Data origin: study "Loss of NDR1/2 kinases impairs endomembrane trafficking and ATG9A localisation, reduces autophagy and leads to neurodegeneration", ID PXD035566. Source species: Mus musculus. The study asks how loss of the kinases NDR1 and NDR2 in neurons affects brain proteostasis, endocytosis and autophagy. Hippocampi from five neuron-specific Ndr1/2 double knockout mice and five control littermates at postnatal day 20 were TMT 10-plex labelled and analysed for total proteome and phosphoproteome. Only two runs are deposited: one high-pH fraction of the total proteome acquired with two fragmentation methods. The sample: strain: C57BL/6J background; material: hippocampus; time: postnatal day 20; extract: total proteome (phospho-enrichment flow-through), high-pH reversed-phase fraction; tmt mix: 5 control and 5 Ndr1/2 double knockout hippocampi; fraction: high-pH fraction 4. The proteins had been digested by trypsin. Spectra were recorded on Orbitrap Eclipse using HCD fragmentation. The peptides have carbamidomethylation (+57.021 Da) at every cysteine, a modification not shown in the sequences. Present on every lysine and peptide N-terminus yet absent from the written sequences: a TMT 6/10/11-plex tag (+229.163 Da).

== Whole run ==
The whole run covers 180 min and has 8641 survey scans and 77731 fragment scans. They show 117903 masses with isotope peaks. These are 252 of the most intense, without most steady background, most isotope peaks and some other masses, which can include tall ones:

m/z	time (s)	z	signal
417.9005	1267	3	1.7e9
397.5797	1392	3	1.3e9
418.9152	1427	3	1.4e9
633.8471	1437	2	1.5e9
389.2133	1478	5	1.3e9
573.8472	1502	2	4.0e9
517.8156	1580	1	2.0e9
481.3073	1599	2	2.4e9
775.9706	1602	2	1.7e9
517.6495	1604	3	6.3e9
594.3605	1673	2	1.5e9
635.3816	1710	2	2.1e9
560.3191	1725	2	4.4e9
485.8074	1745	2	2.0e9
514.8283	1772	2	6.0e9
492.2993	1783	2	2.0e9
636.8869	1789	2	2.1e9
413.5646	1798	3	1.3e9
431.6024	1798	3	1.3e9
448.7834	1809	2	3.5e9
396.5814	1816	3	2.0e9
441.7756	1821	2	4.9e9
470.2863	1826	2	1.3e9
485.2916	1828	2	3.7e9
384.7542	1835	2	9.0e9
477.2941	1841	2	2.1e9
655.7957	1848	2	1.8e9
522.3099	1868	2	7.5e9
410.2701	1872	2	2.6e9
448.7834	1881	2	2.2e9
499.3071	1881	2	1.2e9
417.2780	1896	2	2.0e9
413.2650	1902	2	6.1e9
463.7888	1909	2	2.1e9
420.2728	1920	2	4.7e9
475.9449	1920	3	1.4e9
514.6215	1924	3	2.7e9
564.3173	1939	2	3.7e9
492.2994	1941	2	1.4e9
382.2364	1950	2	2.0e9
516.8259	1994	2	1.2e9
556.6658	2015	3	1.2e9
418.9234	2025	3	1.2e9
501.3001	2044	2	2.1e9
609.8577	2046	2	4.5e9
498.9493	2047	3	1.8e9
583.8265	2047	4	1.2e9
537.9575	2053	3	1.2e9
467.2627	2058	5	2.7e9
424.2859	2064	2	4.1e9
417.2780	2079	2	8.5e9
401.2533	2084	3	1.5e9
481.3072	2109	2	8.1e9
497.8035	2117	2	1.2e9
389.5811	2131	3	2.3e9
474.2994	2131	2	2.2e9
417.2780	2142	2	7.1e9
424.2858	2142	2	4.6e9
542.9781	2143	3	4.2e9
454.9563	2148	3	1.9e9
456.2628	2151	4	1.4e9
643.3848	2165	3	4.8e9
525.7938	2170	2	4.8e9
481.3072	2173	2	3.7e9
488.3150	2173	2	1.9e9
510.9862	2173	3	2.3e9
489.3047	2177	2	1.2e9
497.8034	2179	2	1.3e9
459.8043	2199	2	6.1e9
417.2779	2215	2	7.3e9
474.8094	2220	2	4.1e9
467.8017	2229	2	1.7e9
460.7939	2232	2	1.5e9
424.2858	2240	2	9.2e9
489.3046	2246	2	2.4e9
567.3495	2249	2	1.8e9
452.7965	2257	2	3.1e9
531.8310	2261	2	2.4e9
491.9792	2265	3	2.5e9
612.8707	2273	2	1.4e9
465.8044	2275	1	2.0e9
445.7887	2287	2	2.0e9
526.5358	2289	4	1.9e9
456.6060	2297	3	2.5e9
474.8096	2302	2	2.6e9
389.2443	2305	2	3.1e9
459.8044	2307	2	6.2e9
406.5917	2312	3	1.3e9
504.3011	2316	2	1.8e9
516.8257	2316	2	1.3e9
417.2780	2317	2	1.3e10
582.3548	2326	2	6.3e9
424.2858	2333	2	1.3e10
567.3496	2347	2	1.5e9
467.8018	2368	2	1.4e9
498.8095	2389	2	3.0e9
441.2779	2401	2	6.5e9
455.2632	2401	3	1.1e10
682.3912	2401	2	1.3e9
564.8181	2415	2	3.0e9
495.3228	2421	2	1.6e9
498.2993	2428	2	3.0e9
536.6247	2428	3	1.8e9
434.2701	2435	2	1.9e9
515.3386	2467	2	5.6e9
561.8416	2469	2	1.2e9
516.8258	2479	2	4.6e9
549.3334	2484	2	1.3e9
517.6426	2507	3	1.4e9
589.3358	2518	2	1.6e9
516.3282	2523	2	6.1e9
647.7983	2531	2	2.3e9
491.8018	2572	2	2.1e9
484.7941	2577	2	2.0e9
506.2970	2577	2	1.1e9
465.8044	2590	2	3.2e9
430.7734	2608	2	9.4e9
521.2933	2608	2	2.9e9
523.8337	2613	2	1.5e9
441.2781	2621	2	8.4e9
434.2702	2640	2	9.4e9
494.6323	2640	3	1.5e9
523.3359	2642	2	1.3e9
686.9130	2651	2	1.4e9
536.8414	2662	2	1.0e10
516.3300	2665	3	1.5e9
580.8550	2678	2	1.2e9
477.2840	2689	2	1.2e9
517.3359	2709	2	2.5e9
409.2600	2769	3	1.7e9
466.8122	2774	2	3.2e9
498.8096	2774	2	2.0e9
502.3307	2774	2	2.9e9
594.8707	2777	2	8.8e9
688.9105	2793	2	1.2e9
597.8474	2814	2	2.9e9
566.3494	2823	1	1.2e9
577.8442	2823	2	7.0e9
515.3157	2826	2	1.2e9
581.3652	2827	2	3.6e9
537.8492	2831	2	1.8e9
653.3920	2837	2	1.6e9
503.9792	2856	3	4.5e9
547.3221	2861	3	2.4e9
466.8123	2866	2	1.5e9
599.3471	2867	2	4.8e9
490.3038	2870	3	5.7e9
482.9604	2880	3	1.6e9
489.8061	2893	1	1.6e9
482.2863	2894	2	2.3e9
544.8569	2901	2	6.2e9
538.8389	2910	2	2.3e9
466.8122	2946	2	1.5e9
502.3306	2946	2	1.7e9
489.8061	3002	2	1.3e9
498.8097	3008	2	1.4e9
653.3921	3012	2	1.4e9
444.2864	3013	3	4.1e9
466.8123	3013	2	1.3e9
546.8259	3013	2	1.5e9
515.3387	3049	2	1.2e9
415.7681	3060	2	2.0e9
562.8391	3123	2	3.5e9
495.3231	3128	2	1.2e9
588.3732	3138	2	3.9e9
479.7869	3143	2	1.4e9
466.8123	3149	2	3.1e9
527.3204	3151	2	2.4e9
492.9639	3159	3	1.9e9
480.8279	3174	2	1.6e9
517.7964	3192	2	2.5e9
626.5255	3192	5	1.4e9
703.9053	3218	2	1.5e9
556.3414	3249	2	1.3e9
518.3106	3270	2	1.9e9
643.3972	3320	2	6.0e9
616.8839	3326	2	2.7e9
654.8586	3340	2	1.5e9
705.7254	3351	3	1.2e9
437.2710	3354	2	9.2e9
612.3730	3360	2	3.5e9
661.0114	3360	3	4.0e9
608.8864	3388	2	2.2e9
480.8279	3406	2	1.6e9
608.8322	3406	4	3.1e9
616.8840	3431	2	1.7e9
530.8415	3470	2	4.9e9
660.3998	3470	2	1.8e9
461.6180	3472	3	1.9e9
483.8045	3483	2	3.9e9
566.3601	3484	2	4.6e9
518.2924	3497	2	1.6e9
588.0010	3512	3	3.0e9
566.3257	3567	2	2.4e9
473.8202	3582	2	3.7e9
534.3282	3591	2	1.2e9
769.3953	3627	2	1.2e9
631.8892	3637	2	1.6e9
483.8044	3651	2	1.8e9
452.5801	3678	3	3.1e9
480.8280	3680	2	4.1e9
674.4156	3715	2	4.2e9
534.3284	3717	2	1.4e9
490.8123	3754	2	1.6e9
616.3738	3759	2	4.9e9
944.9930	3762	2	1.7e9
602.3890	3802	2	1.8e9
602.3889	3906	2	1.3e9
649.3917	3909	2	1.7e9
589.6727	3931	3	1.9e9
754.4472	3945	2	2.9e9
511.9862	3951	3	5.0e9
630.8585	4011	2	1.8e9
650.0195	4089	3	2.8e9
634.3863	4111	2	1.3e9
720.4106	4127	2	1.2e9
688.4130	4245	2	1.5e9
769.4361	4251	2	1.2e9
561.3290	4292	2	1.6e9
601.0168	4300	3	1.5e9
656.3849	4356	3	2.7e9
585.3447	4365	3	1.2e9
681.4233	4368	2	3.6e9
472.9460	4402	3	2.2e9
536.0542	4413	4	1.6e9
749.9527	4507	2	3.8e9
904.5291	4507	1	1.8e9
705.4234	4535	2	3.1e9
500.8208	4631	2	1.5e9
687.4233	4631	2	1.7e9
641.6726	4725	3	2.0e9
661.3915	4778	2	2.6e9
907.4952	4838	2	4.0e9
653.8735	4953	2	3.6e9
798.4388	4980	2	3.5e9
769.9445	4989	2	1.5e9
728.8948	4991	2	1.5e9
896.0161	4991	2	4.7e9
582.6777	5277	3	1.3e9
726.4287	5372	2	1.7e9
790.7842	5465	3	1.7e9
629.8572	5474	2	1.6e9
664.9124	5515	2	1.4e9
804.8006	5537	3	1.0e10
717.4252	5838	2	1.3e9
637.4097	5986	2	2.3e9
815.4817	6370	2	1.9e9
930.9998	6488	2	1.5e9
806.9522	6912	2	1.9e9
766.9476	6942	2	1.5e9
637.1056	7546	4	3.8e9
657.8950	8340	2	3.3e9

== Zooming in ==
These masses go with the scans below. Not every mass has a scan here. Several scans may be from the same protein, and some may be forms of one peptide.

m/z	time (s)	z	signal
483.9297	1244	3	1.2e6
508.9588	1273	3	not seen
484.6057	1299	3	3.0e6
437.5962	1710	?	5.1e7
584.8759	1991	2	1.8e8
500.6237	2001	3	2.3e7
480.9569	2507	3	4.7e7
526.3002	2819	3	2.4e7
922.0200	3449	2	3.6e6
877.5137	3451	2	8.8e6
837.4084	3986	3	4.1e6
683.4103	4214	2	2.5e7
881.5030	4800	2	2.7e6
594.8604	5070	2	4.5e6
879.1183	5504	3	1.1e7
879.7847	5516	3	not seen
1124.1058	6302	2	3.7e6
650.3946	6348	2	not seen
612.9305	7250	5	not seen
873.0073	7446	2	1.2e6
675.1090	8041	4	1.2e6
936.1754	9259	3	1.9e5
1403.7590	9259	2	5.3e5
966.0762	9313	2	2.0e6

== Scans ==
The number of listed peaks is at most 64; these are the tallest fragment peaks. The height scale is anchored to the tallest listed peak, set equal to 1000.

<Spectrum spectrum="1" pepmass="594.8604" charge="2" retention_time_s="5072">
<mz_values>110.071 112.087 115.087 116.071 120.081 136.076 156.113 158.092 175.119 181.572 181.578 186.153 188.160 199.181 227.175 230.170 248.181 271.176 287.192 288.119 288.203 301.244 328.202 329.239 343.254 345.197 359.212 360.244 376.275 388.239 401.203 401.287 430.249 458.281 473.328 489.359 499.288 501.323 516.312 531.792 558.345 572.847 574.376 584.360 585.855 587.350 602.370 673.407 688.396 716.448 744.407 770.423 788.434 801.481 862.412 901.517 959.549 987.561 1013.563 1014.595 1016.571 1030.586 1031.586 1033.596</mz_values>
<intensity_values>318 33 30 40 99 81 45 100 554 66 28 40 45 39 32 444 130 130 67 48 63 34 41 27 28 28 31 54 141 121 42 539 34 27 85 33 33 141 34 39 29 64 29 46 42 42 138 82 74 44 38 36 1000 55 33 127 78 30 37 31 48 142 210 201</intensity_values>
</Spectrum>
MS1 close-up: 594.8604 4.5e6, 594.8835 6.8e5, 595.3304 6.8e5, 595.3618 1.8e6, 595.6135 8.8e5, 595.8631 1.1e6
Peak identities: 175.119: y1 +R, 288.203: y2 +L, 401.287: y3 +I, 516.312: y4 +D, 587.350: y5 +A, 688.396: y6 +T, 801.481: y7 +L, 287.192: b1 +G, 388.239: b2 +T, 501.323: b3 +L, 602.370: b4 +T, 673.407: b5 +A, 788.434: b6 +D, 901.517: b7 +I, 1014.595: b8 +L, 158.092: y1-NH3, 271.176: y2-NH3, 499.288: y4-NH3, 584.360: b4-H2O, 770.423: b6-H2O, 360.244: a2, 473.328: a3, 574.376: a4, 585.855: prec-H2O²⁺, 199.181: internal IL-CO, 227.175: internal IL, 288.119: internal TAD, 401.203: internal LTAD, 112.087: imm R-NH3, 230.170: tag ion
Putative peptide: GTLTADILR (0.99)

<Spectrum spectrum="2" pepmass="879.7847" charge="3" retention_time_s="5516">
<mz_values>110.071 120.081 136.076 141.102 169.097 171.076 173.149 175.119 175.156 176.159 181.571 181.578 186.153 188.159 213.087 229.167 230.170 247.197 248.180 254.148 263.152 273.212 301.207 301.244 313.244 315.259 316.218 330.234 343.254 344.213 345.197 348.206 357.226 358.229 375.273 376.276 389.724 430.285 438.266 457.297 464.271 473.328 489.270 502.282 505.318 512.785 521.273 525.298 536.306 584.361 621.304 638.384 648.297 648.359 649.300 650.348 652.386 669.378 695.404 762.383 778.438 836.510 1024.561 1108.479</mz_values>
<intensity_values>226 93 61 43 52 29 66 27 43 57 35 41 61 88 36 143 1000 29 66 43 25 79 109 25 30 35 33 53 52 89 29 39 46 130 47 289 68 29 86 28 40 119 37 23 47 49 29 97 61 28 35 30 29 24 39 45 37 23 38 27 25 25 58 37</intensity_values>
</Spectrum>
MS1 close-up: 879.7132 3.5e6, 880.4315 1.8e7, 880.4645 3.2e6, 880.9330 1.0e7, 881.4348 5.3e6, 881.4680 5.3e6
Peak identities: 376.276: y1 +K, 536.306: y2 +C, 650.348: y3 +N, 301.207: b1 +A, 438.266: b2 +H, 525.298: b3 +S, 263.152: b3²⁺, 638.384: b4 +L, 695.404: b5 +G, 348.206: b5²⁺, 1024.561: b8 +TLD, 512.785: b8²⁺, 254.148: b3-H2O²⁺, 778.438: b6-H2O, 389.724: b6-H2O²⁺, 273.212: a1, 110.071: imm H, 120.081: imm F, 230.170: tag ion
Putative peptide: AHSLGTLDPAFTSTEDLNCK selected as M+2 (0.85)

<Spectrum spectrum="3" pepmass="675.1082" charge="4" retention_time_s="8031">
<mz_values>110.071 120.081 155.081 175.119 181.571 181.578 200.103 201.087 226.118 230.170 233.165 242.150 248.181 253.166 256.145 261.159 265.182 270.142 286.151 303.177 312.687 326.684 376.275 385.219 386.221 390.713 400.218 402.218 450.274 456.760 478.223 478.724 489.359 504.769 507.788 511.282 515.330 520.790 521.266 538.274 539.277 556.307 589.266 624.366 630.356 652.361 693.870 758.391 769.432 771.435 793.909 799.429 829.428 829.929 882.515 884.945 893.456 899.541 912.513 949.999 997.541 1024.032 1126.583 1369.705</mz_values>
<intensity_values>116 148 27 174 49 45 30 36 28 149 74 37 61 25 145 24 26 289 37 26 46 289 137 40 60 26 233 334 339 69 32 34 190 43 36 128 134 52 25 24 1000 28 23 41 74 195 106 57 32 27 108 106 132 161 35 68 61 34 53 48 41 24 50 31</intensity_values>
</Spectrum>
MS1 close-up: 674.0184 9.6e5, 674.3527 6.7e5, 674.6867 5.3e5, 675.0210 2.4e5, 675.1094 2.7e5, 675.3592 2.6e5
Peak identities: 175.119: y1 +R, 303.177: y2 +Q, 515.330: y4 +IV, 630.356: y5 +D, 899.541: y7 +IR, 450.274: y7²⁺, 507.788: y8²⁺ +D, 693.870: y12²⁺, 758.391: y13²⁺ +E, 793.909: y14²⁺ +A, 829.428: y15²⁺ +A, 893.456: y16²⁺ +Q, 949.999: y17²⁺ +L, 402.218: b2 +GD, 539.277: b3 +H, 270.142: b3²⁺, 652.361: b4 +I, 326.684: b4²⁺, 799.429: b5 +F, 400.218: b5²⁺, 912.513: b6 +L, 456.760: b6²⁺, 520.790: b7²⁺ +Q, 556.307: b8²⁺ +A, 286.151: y2-NH3, 385.219: y3-NH3, 769.432: y6-NH3, 882.515: y7-NH3, 997.541: y8-NH3, 1126.583: y9-NH3, 1369.705: y12-NH3, 884.945: y16-NH3²⁺, 521.266: b3-H2O, 511.282: a3, 624.366: a4, 771.435: a5, 200.103: internal QA, 201.087: internal AE, 233.165: internal IF-CO, 242.150: internal LQ, 261.159: internal IF, 110.071: imm H, 120.081: imm F, 230.170: tag ion, 829.929: y15²⁺+i
Putative peptide: GDHIFLQAAEGSVEDIRDIVQR (0.99)

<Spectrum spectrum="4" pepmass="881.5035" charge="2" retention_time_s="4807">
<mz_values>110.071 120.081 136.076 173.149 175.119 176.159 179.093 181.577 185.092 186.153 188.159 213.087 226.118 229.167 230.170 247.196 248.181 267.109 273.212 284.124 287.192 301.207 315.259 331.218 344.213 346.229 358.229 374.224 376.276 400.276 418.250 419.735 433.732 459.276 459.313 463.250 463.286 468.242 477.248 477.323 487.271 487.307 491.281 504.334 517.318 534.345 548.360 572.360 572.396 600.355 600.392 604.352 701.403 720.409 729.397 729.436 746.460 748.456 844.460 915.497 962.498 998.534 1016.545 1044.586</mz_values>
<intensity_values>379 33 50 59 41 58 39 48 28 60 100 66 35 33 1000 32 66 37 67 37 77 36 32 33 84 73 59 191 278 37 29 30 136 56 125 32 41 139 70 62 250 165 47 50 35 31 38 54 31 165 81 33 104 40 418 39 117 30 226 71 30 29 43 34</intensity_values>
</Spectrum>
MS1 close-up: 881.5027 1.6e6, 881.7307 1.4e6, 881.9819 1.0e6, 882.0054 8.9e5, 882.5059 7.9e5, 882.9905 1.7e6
Peak identities: 376.276: y1 +K, 477.323: y2 +T, 548.360: y3 +A, 746.460: y5 +PT, 287.192: b1 +G, 374.224: b2 +S, 487.307: b3 +I, 600.392: b4 +L, 729.436: b5 +E, 844.460: b6 +D, 915.497: b7 +A, 1016.545: b8 +T, 998.534: b8-H2O, 346.229: a2, 459.313: a3, 572.396: a4, 230.170: tag ion
Putative peptide: GSILEDATPTATK (0.99)

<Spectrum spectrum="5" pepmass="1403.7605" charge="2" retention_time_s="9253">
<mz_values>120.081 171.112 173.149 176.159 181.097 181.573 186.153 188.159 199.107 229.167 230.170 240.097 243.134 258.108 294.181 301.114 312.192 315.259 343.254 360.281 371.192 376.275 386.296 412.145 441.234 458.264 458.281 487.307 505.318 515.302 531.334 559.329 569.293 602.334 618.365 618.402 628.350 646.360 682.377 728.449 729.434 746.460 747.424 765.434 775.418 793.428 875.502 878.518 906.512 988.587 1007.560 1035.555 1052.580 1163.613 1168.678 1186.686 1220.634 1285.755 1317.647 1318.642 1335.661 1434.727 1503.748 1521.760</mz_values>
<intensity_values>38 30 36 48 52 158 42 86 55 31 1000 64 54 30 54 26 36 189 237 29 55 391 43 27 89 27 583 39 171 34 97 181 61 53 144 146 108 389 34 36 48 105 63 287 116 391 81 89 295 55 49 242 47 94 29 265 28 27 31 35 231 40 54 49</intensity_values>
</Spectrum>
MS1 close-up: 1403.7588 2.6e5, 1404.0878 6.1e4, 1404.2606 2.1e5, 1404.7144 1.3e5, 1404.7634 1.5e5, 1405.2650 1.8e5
Peak identities: 376.275: y1 +K, 505.318: y2 +E, 618.402: y3 +L, 746.460: y4 +Q, 875.502: y5 +E, 988.587: y6 +L, 1186.686: y8 +PT, 1285.755: y9 +V, 343.254: b1 +L, 458.281: b2 +D, 559.329: b3 +T, 646.360: b4 +S, 793.428: b5 +F, 906.512: b6 +L, 1035.555: b7 +E, 1163.613: b8 +Q, 1220.634: b9 +G, 1335.661: b10 +D, 1434.727: b11 +V, 1521.760: b12 +S, 487.307: y2-H2O, 728.449: y4-H2O, 729.434: y4-NH3, 1168.678: y8-H2O, 628.350: b4-H2O, 775.418: b5-H2O, 1317.647: b10-H2O, 1318.642: b10-NH3, 1503.748: b12-H2O, 315.259: a1, 531.334: a3, 618.365: a4, 765.434: a5, 878.518: a6, 1007.560: a7, 171.112: internal PT-CO, 181.097: internal PT-H2O, 199.107: internal PT, 240.097: internal EQ-H2O, 243.134: internal LE, 258.108: internal EQ, 294.181: internal PTL-H2O, 301.114: internal QGD, 312.192: internal PTL, 371.192: internal LEQ, 441.234: internal PTLE, 569.293: internal PTLEQ, 682.377: internal PTLEQL, 120.081: imm F, 230.170: tag ion
Putative peptide: LDTSFLEQGDVSVPTLEQLEK (0.99)

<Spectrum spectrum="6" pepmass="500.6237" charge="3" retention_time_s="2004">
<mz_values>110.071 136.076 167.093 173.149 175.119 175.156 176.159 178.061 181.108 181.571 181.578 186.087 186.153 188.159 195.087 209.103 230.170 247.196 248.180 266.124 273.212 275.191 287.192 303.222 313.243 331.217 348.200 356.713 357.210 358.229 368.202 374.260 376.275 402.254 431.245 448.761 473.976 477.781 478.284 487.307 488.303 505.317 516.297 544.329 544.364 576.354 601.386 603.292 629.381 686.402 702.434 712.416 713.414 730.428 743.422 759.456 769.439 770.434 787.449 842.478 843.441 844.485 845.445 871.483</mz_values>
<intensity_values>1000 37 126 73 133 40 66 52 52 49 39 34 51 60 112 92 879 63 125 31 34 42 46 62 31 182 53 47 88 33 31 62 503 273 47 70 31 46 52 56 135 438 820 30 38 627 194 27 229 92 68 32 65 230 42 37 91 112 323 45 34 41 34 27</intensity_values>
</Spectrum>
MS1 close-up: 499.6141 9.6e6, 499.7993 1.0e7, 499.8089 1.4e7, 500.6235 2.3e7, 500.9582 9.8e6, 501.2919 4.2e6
Peak identities: 376.275: y1 +K, 505.317: y2 +E, 576.354: y3 +A, 713.414: y4 +H, 357.210: y4²⁺, 770.434: y5 +G, 871.483: y6 +T, 331.217: b1 +T, 402.254: b2 +A, 516.297: b3 +N, 629.381: b4 +L, 730.428: b5 +T, 787.449: b6 +G, 487.307: y2-H2O, 712.416: b5-H2O, 769.439: b6-H2O, 303.222: a1, 374.260: a2, 488.303: a3, 601.386: a4, 702.434: a5, 759.456: a6, 167.093: internal GH-CO, 181.108: internal HA-CO, 186.087: internal AN, 195.087: internal GH, 209.103: internal HA, 266.124: internal GHA, 110.071: imm H, 230.170: tag ion
Putative peptide: TANLTGHAEK (0.99)

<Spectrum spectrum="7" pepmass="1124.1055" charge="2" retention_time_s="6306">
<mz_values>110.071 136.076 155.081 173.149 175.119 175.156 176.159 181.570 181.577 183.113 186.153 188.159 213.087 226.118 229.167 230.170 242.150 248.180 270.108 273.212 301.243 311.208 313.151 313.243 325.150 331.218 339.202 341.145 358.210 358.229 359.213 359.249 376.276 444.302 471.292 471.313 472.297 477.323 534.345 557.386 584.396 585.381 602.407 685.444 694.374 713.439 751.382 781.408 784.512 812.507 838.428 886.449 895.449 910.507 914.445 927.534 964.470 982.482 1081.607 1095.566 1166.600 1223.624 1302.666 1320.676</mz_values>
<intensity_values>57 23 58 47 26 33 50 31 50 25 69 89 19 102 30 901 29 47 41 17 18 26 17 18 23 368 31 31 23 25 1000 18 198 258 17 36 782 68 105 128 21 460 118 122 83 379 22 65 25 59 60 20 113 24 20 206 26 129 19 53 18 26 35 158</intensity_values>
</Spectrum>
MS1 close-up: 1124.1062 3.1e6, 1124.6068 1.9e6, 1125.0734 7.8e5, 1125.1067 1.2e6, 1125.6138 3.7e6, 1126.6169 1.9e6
Peak identities: 376.276: y1 +K, 477.323: y2 +T, 534.345: y3 +G, 694.374: y4 +C, 781.408: y5 +S, 838.428: y6 +G, 895.449: y7 +G, 982.482: y8 +S, 1095.566: y9 +L, 1166.600: y10 +A, 1223.624: y11 +G, 1320.676: y12 +P, 359.213: b1 +E, 472.297: b2 +L, 585.381: b3 +L, 713.439: b4 +Q, 812.507: b5 +V, 927.534: b6 +D, 1081.607: b8 +PG, 359.249: y1-NH3, 964.470: y8-H2O, 1302.666: y12-H2O, 910.507: b6-NH3, 331.218: a1, 444.302: a2, 557.386: a3, 685.444: a4, 784.512: a5, 155.081: internal PG, 213.087: internal DP, 226.118: internal PGA, 242.150: internal LQ, 270.108: internal DPG, 339.202: internal PGAL, 341.145: internal DPGA, 230.170: tag ion
Putative peptide: ELLQVDPGALSGGSCGTK (0.99)

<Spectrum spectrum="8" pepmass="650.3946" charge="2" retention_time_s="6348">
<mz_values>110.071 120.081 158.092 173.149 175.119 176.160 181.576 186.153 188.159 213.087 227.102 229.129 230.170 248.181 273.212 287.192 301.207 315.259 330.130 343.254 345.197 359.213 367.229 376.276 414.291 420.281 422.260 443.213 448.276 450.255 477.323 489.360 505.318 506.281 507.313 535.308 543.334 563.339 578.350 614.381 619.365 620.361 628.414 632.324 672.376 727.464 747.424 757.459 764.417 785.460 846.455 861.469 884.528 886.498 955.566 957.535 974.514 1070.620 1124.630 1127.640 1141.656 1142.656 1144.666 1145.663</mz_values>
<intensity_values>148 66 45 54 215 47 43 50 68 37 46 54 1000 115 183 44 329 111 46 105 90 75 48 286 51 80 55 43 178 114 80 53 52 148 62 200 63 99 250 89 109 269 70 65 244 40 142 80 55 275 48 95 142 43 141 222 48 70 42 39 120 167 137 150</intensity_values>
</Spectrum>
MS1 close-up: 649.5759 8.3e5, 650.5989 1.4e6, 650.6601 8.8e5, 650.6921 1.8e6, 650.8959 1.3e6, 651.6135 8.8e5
Peak identities: 175.119: y1 +R, 628.414: y6, 757.459: y7 +E, 886.498: y8 +E, 957.535: y9 +A, 343.254: b1 +I, 414.291: b2 +A, 543.334: b3 +E, 672.376: b4 +E, 785.460: b5 +L, 884.528: b6 +V, 955.566: b7 +A, 158.092: y1-NH3, 229.129: y2-NH3, 315.259: a1, 330.130: internal AEE, 443.213: internal AEEL, 230.170: tag ion
Putative peptide: IAEELVAVAR (0.99)

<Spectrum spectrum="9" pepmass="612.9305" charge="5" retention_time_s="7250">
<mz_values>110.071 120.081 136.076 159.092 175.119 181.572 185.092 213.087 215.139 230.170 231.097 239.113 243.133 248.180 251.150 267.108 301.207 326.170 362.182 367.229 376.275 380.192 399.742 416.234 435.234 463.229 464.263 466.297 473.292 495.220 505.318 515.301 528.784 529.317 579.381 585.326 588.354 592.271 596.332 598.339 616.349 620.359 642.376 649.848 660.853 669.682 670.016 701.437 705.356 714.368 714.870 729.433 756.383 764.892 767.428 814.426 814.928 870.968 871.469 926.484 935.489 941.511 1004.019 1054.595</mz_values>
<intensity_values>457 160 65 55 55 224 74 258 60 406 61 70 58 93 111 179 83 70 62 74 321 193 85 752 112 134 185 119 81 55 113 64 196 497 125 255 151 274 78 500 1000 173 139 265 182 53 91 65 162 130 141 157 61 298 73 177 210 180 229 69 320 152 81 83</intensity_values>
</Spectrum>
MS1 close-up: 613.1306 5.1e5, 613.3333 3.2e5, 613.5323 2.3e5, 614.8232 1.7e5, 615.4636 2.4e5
Peak identities: 376.275: y1 +K, 505.318: y2 +E, 642.376: y3 +H, 399.742: y4²⁺ +R, 464.263: y5²⁺ +E, 528.784: y6²⁺ +E, 585.326: y7²⁺ +L, 649.848: y8²⁺ +E, 714.368: y9²⁺ +E, 764.892: y10²⁺ +T, 814.426: y11²⁺ +V, 870.968: y12²⁺ +I, 935.489: y13²⁺ +E, 1004.019: y14²⁺ +H, 669.682: y14³⁺, 301.207: b1 +A, 416.234: b2 +D, 529.317: b3 +L, 616.349: b4 +S, 729.433: b5 +I, 941.511: b7 +PD, 1054.595: b8 +L, 596.332: b9²⁺ +H, 660.853: b10²⁺ +E, 705.356: y9-H2O²⁺, 756.383: y10-NH3²⁺, 926.484: y13-H2O²⁺, 598.339: b4-H2O, 588.354: a4, 701.437: a5, 185.092: internal PD-CO, 213.087: internal PD, 215.139: internal EI-CO, 231.097: internal TE, 239.113: internal HE-CO, 243.133: internal EI, 251.150: internal LH, 267.108: internal HE, 326.170: internal IPD, 362.182: internal LHE-H2O, 380.192: internal LHE, 463.229: internal PDLH, 495.220: internal DLHE, 592.271: internal PDLHE, 110.071: imm H, 230.170: tag ion, 670.016: y14³⁺+i, 714.870: y9²⁺+i, 814.928: y11²⁺+i, 871.469: y12²⁺+i
Putative peptide: ADLSIPDLHEIVTEELEERHEK (0.99)

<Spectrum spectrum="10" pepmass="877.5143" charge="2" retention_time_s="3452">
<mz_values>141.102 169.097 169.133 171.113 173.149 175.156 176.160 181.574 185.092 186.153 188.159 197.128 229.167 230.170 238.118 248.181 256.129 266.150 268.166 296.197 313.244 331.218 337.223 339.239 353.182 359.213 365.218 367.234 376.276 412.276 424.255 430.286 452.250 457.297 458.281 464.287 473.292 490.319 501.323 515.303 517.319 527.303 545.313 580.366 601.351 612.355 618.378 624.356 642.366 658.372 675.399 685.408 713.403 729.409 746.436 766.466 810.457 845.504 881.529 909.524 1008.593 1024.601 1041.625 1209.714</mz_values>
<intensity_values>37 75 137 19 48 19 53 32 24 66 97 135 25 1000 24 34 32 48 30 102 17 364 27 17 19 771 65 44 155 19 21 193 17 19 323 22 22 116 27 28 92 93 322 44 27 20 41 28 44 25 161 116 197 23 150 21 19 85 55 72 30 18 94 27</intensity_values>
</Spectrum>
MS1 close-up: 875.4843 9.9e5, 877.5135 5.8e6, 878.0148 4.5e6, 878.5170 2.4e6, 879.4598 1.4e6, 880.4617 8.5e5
Peak identities: 376.276: y1 +K, 490.319: y2 +N, 618.378: y3 +Q, 675.399: y4 +G, 746.436: y5 +A, 845.504: y6 +V, 1041.625: y8 +PV, 1209.714: y10 +PA, 359.213: b1 +E, 458.281: b2 +V, 545.313: b3 +S, 642.366: b4 +P, 713.403: b5 +A, 810.457: b6 +P, 909.524: b7 +V, 1008.593: b8 +V, 473.292: y2-NH3, 601.351: y3-NH3, 658.372: y4-NH3, 729.409: y5-NH3, 1024.601: y8-NH3, 527.303: b3-H2O, 624.356: b4-H2O, 331.218: a1, 430.286: a2, 517.319: a3, 685.408: a5, 881.529: a7, 141.102: internal PA-CO, 169.097: internal PA, 169.133: internal PV-CO, 171.113: internal VA, 185.092: internal SP, 197.128: internal PV, 238.118: internal SPA-H2O, 256.129: internal SPA, 266.150: internal PAP, 268.166: internal APV, 296.197: internal PVV, 353.182: internal SPAP, 365.218: internal PAPV, 367.234: internal APVV, 424.255: internal PVVAG, 464.287: internal PAPVV, 230.170: tag ion
Putative peptide: EVSPAPVVAGQNK (0.99)

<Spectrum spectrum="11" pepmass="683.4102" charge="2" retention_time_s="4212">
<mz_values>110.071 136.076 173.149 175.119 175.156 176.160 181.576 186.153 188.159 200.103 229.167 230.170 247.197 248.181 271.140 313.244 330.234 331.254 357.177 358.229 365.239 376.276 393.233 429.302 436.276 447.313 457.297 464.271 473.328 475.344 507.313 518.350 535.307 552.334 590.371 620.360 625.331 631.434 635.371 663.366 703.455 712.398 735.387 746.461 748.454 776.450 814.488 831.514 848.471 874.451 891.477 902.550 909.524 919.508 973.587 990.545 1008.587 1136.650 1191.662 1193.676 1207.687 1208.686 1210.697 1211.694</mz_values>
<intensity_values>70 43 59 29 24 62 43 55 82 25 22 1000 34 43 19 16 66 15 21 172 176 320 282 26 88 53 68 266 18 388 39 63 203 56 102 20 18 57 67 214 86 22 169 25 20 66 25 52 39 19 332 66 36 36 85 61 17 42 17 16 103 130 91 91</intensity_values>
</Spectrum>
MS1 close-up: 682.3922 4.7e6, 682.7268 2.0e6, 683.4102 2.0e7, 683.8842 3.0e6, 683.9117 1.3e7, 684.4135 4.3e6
Peak identities: 376.276: y1 +K, 475.344: y2 +V, 590.371: y3 +D, 703.455: y4 +L, 831.514: y5 +Q, 902.550: y6 +A, 973.587: y7 +A, 393.233: b1 +Y, 464.271: b2 +A, 535.307: b3 +A, 663.366: b4 +Q, 776.450: b5 +L, 891.477: b6 +D, 990.545: b7 +V, 814.488: y5-NH3, 874.451: b6-NH3, 365.239: a1, 436.276: a2, 507.313: a3, 635.371: a4, 748.454: a5, 200.103: internal AQ, 271.140: internal AAQ, 357.177: internal QLD, 136.076: imm Y, 230.170: tag ion
Putative peptide: YAAQLDVK (0.99)

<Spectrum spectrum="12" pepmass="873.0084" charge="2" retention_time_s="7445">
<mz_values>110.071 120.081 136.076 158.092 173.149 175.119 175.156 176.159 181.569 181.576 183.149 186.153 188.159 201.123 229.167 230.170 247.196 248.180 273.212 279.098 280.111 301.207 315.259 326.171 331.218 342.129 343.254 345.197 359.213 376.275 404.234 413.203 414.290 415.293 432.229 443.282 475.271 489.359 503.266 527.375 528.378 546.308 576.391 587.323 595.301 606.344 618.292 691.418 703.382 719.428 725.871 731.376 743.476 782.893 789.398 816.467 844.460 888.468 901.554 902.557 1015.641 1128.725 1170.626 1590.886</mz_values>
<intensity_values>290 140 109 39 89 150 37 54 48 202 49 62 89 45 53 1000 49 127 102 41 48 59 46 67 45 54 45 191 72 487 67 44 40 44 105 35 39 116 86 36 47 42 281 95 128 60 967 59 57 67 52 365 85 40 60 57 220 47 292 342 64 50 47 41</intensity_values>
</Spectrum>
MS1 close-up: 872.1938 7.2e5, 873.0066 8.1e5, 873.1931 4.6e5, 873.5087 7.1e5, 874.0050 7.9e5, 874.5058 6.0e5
Peak identities: 376.275: y1 +K, 489.359: y2 +L, 576.391: y3 +S, 691.418: y4 +D, 901.554: y6 +PL, 345.197: b1 +D, 432.229: b2 +S, 503.266: b3 +A, 618.292: b4 +D, 731.376: b5 +L, 844.460: b6 +L, 404.234: a2, 475.271: a3, 703.382: a5, 816.467: a6, 201.123: internal SL, 326.171: internal PLD, 413.203: internal PLDS, 230.170: tag ion
Putative peptide: DSADLLPLDSLK (0.99)

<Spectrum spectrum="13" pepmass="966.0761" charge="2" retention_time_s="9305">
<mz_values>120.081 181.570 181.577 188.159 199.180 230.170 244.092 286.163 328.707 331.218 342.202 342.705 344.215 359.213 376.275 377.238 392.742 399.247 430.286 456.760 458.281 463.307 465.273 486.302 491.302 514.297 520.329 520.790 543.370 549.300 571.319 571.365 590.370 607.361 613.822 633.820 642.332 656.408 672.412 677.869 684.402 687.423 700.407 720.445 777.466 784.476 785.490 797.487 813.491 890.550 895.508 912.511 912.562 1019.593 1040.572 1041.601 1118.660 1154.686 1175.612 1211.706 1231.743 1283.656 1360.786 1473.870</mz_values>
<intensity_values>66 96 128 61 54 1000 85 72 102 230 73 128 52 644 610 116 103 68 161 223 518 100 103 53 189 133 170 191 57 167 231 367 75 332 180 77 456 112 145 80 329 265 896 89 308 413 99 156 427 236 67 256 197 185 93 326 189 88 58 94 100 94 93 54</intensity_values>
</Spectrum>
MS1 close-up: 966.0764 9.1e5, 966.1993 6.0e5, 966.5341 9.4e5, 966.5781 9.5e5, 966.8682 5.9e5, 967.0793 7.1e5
Peak identities: 376.275: y1 +K, 463.307: y2 +S, 520.329: y3 +G, 607.361: y4 +S, 720.445: y5 +I, 777.466: y6 +G, 890.550: y7 +L, 1019.593: y8 +E, 1118.660: y9 +V, 1231.743: y10 +I, 1360.786: y11 +E, 1473.870: y12 +L, 359.213: b1 +E, 458.281: b2 +V, 571.365: b3 +L, 700.407: b4 +E, 813.491: b5 +I, 912.562: b6 +V, 1041.601: b7 +E, 1154.686: b8 +L, 1211.706: b9 +G, 331.218: a1, 430.286: a2, 543.370: a3, 672.412: a4, 342.202: internal VLE, 230.170: tag ion
Putative peptide: EVLEIVELGISGSK (0.99)
Looks chimeric with: FHGILDQGEGVLIIFDEPPVDK (3+, m/z 966.20): 491.302: y2, 514.297: b2, 571.319: b3, 590.370: y3, 684.402: b4, 687.423: y4, 784.476: y5, 797.487: b5, 912.511: b6, 1040.572: b7, 1175.612: y8, 1283.656: b10

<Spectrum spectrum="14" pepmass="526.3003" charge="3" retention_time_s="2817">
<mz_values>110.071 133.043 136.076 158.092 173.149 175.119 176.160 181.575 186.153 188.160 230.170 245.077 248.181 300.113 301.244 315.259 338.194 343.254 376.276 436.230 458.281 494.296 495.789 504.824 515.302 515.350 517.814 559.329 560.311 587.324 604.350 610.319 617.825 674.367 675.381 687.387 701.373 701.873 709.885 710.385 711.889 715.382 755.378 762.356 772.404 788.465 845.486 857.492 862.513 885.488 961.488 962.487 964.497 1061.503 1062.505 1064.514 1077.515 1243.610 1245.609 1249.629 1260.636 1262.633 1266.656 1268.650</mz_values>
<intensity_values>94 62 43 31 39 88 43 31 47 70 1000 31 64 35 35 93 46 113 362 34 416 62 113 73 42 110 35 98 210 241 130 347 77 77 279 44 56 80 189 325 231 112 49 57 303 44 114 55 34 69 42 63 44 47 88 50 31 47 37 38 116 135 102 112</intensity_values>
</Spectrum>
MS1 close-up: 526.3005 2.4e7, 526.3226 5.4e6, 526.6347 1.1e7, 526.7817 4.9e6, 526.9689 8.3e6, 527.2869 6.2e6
Peak identities: 376.276: y1 +K, 862.513: y5, 495.789: y6²⁺ +Q, 560.311: y7²⁺ +E, 617.825: y8²⁺ +D, 343.254: b1 +L, 458.281: b2 +D, 587.324: b3 +E, 715.382: b4 +Q, 772.404: b5 +G, 885.488: b6 +L, 515.350: y2-NH3, 675.381: y3-NH3, 338.194: y3-NH3²⁺, 788.465: y4-NH3, 845.486: y5-NH3, 755.378: b5-NH3, 315.259: a1, 559.329: a3, 687.387: a4, 857.492: a6, 133.043: imm C(cam), 230.170: tag ion
Putative peptide: LDEQGLCRK (0.99)

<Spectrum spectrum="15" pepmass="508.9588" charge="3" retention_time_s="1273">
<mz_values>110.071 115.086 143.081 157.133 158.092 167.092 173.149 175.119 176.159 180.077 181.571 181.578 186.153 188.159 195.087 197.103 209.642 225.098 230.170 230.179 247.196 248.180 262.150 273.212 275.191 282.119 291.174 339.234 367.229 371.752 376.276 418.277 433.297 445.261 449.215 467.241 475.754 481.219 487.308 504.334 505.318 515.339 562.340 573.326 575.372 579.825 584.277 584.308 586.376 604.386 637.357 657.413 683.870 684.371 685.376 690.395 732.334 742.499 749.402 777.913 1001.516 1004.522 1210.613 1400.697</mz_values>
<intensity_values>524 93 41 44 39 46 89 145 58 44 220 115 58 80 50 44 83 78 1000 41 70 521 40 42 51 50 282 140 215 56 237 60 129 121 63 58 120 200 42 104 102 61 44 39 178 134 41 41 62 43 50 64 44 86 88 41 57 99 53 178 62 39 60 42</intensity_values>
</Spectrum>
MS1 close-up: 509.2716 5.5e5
Peak identities: 376.276: y1 +K, 433.297: y2 +G, 504.334: y3 +A, 575.372: y4 +A, 690.395: y5 +D, 579.825: y9²⁺, 367.229: b1 +H, 475.754: b6²⁺, 487.308: y3-NH3, 467.241: b6-NH3²⁺, 339.234: a1, 584.277: internal PSRQD, 110.071: imm H, 230.170: tag ion
Putative peptide: HPSRQDAAGK (0.99)

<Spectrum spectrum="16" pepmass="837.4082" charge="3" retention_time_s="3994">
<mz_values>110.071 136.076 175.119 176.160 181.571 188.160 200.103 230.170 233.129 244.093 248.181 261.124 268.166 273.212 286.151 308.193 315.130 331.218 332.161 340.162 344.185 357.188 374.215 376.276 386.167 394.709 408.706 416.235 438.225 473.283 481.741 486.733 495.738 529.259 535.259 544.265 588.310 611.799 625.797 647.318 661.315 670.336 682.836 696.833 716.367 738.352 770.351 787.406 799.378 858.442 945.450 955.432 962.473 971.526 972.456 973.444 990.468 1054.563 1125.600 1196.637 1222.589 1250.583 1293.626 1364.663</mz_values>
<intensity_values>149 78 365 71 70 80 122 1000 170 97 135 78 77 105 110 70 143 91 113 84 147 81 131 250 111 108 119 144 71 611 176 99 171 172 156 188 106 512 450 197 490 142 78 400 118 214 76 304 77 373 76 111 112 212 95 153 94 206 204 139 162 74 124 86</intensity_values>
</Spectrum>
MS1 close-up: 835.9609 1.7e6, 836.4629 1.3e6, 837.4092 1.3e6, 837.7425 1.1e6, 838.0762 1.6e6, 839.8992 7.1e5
Peak identities: 175.119: y1 +R, 374.215: y3 +AQ, 473.283: y4 +V, 588.310: y5 +D, 716.367: y6 +Q, 787.406: y7 +A, 858.442: y8 +A, 971.526: y9 +L, 416.235: b2 +AD, 344.185: b4²⁺ +RD, 408.706: b5²⁺ +E, 990.468: b7 +SS, 495.738: b7²⁺, 544.265: b8²⁺ +P, 1250.583: b9 +Y, 625.797: b9²⁺, 661.315: b10²⁺ +A, 696.833: b11²⁺ +A, 770.351: b12²⁺ +M[Oxidation], 286.151: y2-NH3, 357.188: y3-NH3, 1054.563: y10-CH4SO, 1125.600: y11-CH4SO, 1196.637: y12-CH4SO, 670.336: b4-NH3, 799.378: b5-NH3, 972.456: b7-H2O, 973.444: b7-NH3, 486.733: b7-H2O²⁺, 535.259: b8-H2O²⁺, 273.212: a1, 962.473: a7, 1222.589: a9, 200.103: internal AQ, 233.129: internal PY-CO, 244.093: internal QD, 261.124: internal PY, 315.130: internal AQD, 332.161: internal PYA, 386.167: internal AAQD, 136.076: imm Y, 230.170: tag ion
Putative peptide: ADRDESSPYAAM[Oxidation]LAAQDVAQR (0.99)

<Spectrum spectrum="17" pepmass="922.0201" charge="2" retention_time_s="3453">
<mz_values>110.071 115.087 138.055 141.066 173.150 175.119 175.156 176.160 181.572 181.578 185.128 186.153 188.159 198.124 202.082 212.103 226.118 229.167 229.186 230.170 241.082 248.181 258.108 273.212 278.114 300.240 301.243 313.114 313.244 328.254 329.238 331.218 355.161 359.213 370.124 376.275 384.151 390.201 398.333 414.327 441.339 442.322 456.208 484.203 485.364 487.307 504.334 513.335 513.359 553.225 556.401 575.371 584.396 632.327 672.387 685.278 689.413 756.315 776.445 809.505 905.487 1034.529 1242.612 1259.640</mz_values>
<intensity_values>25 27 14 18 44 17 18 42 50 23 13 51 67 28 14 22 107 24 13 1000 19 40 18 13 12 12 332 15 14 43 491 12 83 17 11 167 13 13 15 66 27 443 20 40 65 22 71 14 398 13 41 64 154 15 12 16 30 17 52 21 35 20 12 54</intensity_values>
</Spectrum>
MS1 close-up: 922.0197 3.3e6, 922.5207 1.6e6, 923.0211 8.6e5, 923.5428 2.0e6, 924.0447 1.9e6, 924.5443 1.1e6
Peak identities: 376.275: y1 +K, 504.334: y2 +Q, 575.371: y3 +A, 689.413: y4 +N, 776.445: y5 +S, 905.487: y6 +E, 1034.529: y7 +E, 1259.640: y9 +PQ, 329.238: b1 +V, 442.322: b2 +L, 513.359: b3 +A, 584.396: b4 +A, 809.505: b6 +PQ, 487.307: y2-NH3, 672.387: y4-NH3, 1242.612: y9-NH3, 301.243: a1, 414.327: a2, 485.364: a3, 556.401: a4, 185.128: internal LA, 198.124: internal PQ-CO, 202.082: internal SN, 226.118: internal PQ, 258.108: internal QE, 355.161: internal PQE, 484.203: internal PQEE, 685.278: internal PQEESN, 230.170: tag ion
Putative peptide: VLAAPQEESNAQK (0.99)

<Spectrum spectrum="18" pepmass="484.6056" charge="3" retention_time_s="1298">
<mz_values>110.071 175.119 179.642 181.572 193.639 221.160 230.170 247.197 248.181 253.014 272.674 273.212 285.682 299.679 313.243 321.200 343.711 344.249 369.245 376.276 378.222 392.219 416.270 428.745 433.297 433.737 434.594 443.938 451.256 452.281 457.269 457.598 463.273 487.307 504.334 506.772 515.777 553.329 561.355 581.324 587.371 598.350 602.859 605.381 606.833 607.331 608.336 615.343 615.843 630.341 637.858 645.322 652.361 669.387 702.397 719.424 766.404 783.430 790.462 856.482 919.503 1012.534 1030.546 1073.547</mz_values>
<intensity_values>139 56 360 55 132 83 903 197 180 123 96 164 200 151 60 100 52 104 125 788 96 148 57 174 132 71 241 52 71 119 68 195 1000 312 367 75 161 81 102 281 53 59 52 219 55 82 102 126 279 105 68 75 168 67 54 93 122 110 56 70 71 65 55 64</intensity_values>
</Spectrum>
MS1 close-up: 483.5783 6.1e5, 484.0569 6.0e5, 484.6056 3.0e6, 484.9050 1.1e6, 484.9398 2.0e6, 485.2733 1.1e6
Peak identities: 376.276: y1 +K, 504.334: y2 +Q, 605.381: y3 +T, 719.424: y4 +N, 790.462: y5 +A, 919.503: y6 +E, 193.639: b1²⁺ +R, 487.307: y2-NH3, 587.371: y3-H2O, 702.397: y4-NH3, 598.350: b3-CH4SO, 645.322: b3-NH3, 669.387: b4-CH4SO, 783.430: b5-CH4SO, 1012.534: b7-CH4SO, 463.273: prec-CH4SO³⁺, 230.170: tag ion
Putative peptide: RM[Oxidation]EANTQK (0.99)

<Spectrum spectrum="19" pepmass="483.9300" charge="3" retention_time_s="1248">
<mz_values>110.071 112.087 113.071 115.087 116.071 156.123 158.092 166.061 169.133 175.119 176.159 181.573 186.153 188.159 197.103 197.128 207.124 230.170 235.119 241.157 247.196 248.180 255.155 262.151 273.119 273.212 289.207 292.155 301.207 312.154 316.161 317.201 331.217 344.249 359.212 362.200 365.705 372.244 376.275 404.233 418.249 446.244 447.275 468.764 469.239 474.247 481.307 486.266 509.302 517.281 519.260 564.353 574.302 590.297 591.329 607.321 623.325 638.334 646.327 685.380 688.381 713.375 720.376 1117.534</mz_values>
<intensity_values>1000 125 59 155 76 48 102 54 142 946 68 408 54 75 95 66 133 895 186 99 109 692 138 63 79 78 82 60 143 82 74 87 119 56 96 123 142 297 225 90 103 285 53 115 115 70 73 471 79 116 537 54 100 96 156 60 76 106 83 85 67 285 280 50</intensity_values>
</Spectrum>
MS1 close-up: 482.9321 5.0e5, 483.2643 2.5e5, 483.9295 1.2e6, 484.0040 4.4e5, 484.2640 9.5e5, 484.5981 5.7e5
Peak identities: 175.119: y1 +R, 486.266: y4 +PVD, 623.325: y5 +H, 720.376: y6 +P, 359.212: b1 +E, 446.244: b2 +S, 517.281: b3 +A, 574.302: b4 +G, 365.705: b5²⁺ +R, 638.334: b10²⁺, 158.092: y1-NH3, 273.119: y2-NH3, 469.239: y4-NH3, 713.375: b5-NH3, 474.247: b7-NH3²⁺, 331.217: a1, 418.249: a2, 169.133: internal PV-CO, 197.128: internal PV, 207.124: internal PH-CO, 235.119: internal PH, 312.154: internal PVD, 110.071: imm H, 112.087: imm R-NH3, 230.170: tag ion
Putative peptide: ESAGRPHPVDR (0.99)

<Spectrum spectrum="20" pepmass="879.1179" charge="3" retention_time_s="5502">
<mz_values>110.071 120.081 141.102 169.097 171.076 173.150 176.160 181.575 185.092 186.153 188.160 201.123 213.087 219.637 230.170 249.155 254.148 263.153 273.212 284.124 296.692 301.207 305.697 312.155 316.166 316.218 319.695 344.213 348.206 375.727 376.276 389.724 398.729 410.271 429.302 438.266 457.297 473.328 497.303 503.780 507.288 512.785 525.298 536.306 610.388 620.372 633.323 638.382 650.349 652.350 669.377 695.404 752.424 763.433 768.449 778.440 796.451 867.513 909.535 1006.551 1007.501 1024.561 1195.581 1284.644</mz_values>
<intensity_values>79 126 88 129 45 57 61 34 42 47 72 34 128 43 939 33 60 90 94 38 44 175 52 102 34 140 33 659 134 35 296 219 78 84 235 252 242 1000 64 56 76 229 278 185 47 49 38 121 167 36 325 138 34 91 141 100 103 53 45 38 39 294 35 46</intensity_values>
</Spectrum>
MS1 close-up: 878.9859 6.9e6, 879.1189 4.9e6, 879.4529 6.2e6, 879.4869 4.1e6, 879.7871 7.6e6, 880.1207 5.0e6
Peak identities: 376.276: y1 +K, 536.306: y2 +C, 650.349: y3 +N, 763.433: y4 +L, 1007.501: y6 +ED, 1195.581: y8 +ST, 301.207: b1 +A, 438.266: b2 +H, 219.637: b2²⁺, 525.298: b3 +S, 263.153: b3²⁺, 638.382: b4 +L, 319.695: b4²⁺, 695.404: b5 +G, 348.206: b5²⁺, 796.451: b6 +T, 398.729: b6²⁺, 909.535: b7 +L, 1024.561: b8 +D, 512.785: b8²⁺, 633.323: y3-NH3, 507.288: b3-H2O, 254.148: b3-H2O²⁺, 620.372: b4-H2O, 778.440: b6-H2O, 389.724: b6-H2O²⁺, 1006.551: b8-H2O, 503.780: b8-H2O²⁺, 273.212: a1, 410.271: a2, 497.303: a3, 610.388: a4, 141.102: internal PA-CO, 169.097: internal PA, 185.092: internal DP-CO, 201.123: internal SL, 213.087: internal DP, 284.124: internal DPA, 316.166: internal PAF, 110.071: imm H, 120.081: imm F, 230.170: tag ion
Putative peptide: AHSLGTLDPAFTSTEDLNCK (0.99)

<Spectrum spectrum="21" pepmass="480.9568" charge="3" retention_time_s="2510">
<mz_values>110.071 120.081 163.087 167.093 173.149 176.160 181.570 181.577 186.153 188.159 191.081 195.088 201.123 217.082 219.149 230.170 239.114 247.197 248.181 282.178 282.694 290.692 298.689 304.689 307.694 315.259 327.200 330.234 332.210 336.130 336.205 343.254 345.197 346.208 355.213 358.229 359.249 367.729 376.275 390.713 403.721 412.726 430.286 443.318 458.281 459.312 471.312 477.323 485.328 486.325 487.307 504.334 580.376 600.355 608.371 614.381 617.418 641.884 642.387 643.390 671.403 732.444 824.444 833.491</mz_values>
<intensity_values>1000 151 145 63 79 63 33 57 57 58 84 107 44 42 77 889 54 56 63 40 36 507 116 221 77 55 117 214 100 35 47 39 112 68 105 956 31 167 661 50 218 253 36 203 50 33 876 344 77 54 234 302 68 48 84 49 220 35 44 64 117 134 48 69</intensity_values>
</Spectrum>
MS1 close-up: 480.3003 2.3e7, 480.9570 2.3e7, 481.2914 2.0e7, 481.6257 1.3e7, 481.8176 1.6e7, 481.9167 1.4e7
Peak identities: 376.275: y1 +K, 504.334: y2 +Q, 617.418: y3 +L, 732.444: y4 +D, 833.491: y5 +T, 358.229: b1 +Q, 471.312: b2 +L, 608.371: b3 +H, 304.689: b3²⁺, 355.213: b4²⁺ +T, 824.444: b5 +D, 412.726: b5²⁺, 359.249: y1-NH3, 486.325: y2-H2O, 487.307: y2-NH3, 346.208: b4-H2O²⁺, 403.721: b5-H2O²⁺, 330.234: a1, 443.318: a2, 580.376: a3, 217.082: internal TD, 239.114: internal HT, 110.071: imm H, 230.170: tag ion
Putative peptide: QLHTDLQK (0.99)

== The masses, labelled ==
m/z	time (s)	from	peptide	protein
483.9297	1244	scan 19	ESAGRPHPVDR	Sipa1l3
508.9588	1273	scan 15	HPSRQDAAGK	Sipa1l3
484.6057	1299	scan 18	RM[Oxidation]EANTQK	Rps6ka5
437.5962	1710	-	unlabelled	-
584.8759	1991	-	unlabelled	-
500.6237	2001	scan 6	TANLTGHAEK	Rps6ka5
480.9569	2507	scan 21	QLHTDLQK	Sipa1l3
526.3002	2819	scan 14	LDEQGLCRK	Sipa1l3
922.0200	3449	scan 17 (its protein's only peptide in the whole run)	VLAAPQEESNAQK	Ldah (rests on one peptide)
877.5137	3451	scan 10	EVSPAPVVAGQNK	Sipa1l3
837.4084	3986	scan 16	ADRDESSPYAAM[Oxidation]LAAQDVAQR	Rps14
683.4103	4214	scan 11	YAAQLDVK	Sipa1l3
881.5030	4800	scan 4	GSILEDATPTATK	Sipa1l3
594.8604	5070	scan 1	GTLTADILR	Ndufaf7
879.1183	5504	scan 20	AHSLGTLDPAFTSTEDLNCK	Sipa1l3
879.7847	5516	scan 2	AHSLGTLDPAFTSTEDLNCK selected as M+2	Sipa1l3
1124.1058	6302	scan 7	ELLQVDPGALSGGSCGTK	Sipa1l3
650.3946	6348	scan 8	IAEELVAVAR	Ppm1f
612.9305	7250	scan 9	ADLSIPDLHEIVTEELEERHEK	Ralgapb
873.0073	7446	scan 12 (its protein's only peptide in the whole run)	DSADLLPLDSLK	Nrip2 (rests on one peptide)
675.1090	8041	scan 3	GDHIFLQAAEGSVEDIRDIVQR	Sipa1l3
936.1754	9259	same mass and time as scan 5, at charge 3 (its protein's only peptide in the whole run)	LDTSFLEQGDVSVPTLEQLEK	Mvk (rests on one peptide)
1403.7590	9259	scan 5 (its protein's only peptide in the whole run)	LDTSFLEQGDVSVPTLEQLEK	Mvk (rests on one peptide)
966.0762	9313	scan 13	EVLEIVELGISGSK	Ralgapb

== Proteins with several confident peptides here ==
- Scans 2, 3, 4, 7, 10, 11, 14, 15, 19, 20 and 21: 10 peptides of Signal-induced proliferation-associated 1-like protein 3 (Sipa1l3, G3X9J0). These scans cover residues 234-251, 382-401, 555-567, 608-616, 663-670, 927-948, 1237-1246, 1343-1353, 1356-1368 and 1722-1729 of its 1776 residues.
- Scans 6 and 18: 2 peptides of Ribosomal protein S6 kinase alpha-5 (Rps6ka5, Q8C050). These scans cover residues 33-42 and 459-466 of its 863 residues.
- Scans 9 and 13: 2 peptides of Ral GTPase-activating protein subunit beta (Ralgapb, Q8BQZ4). These scans cover residues 848-861 and 1029-1050 of its 1484 residues.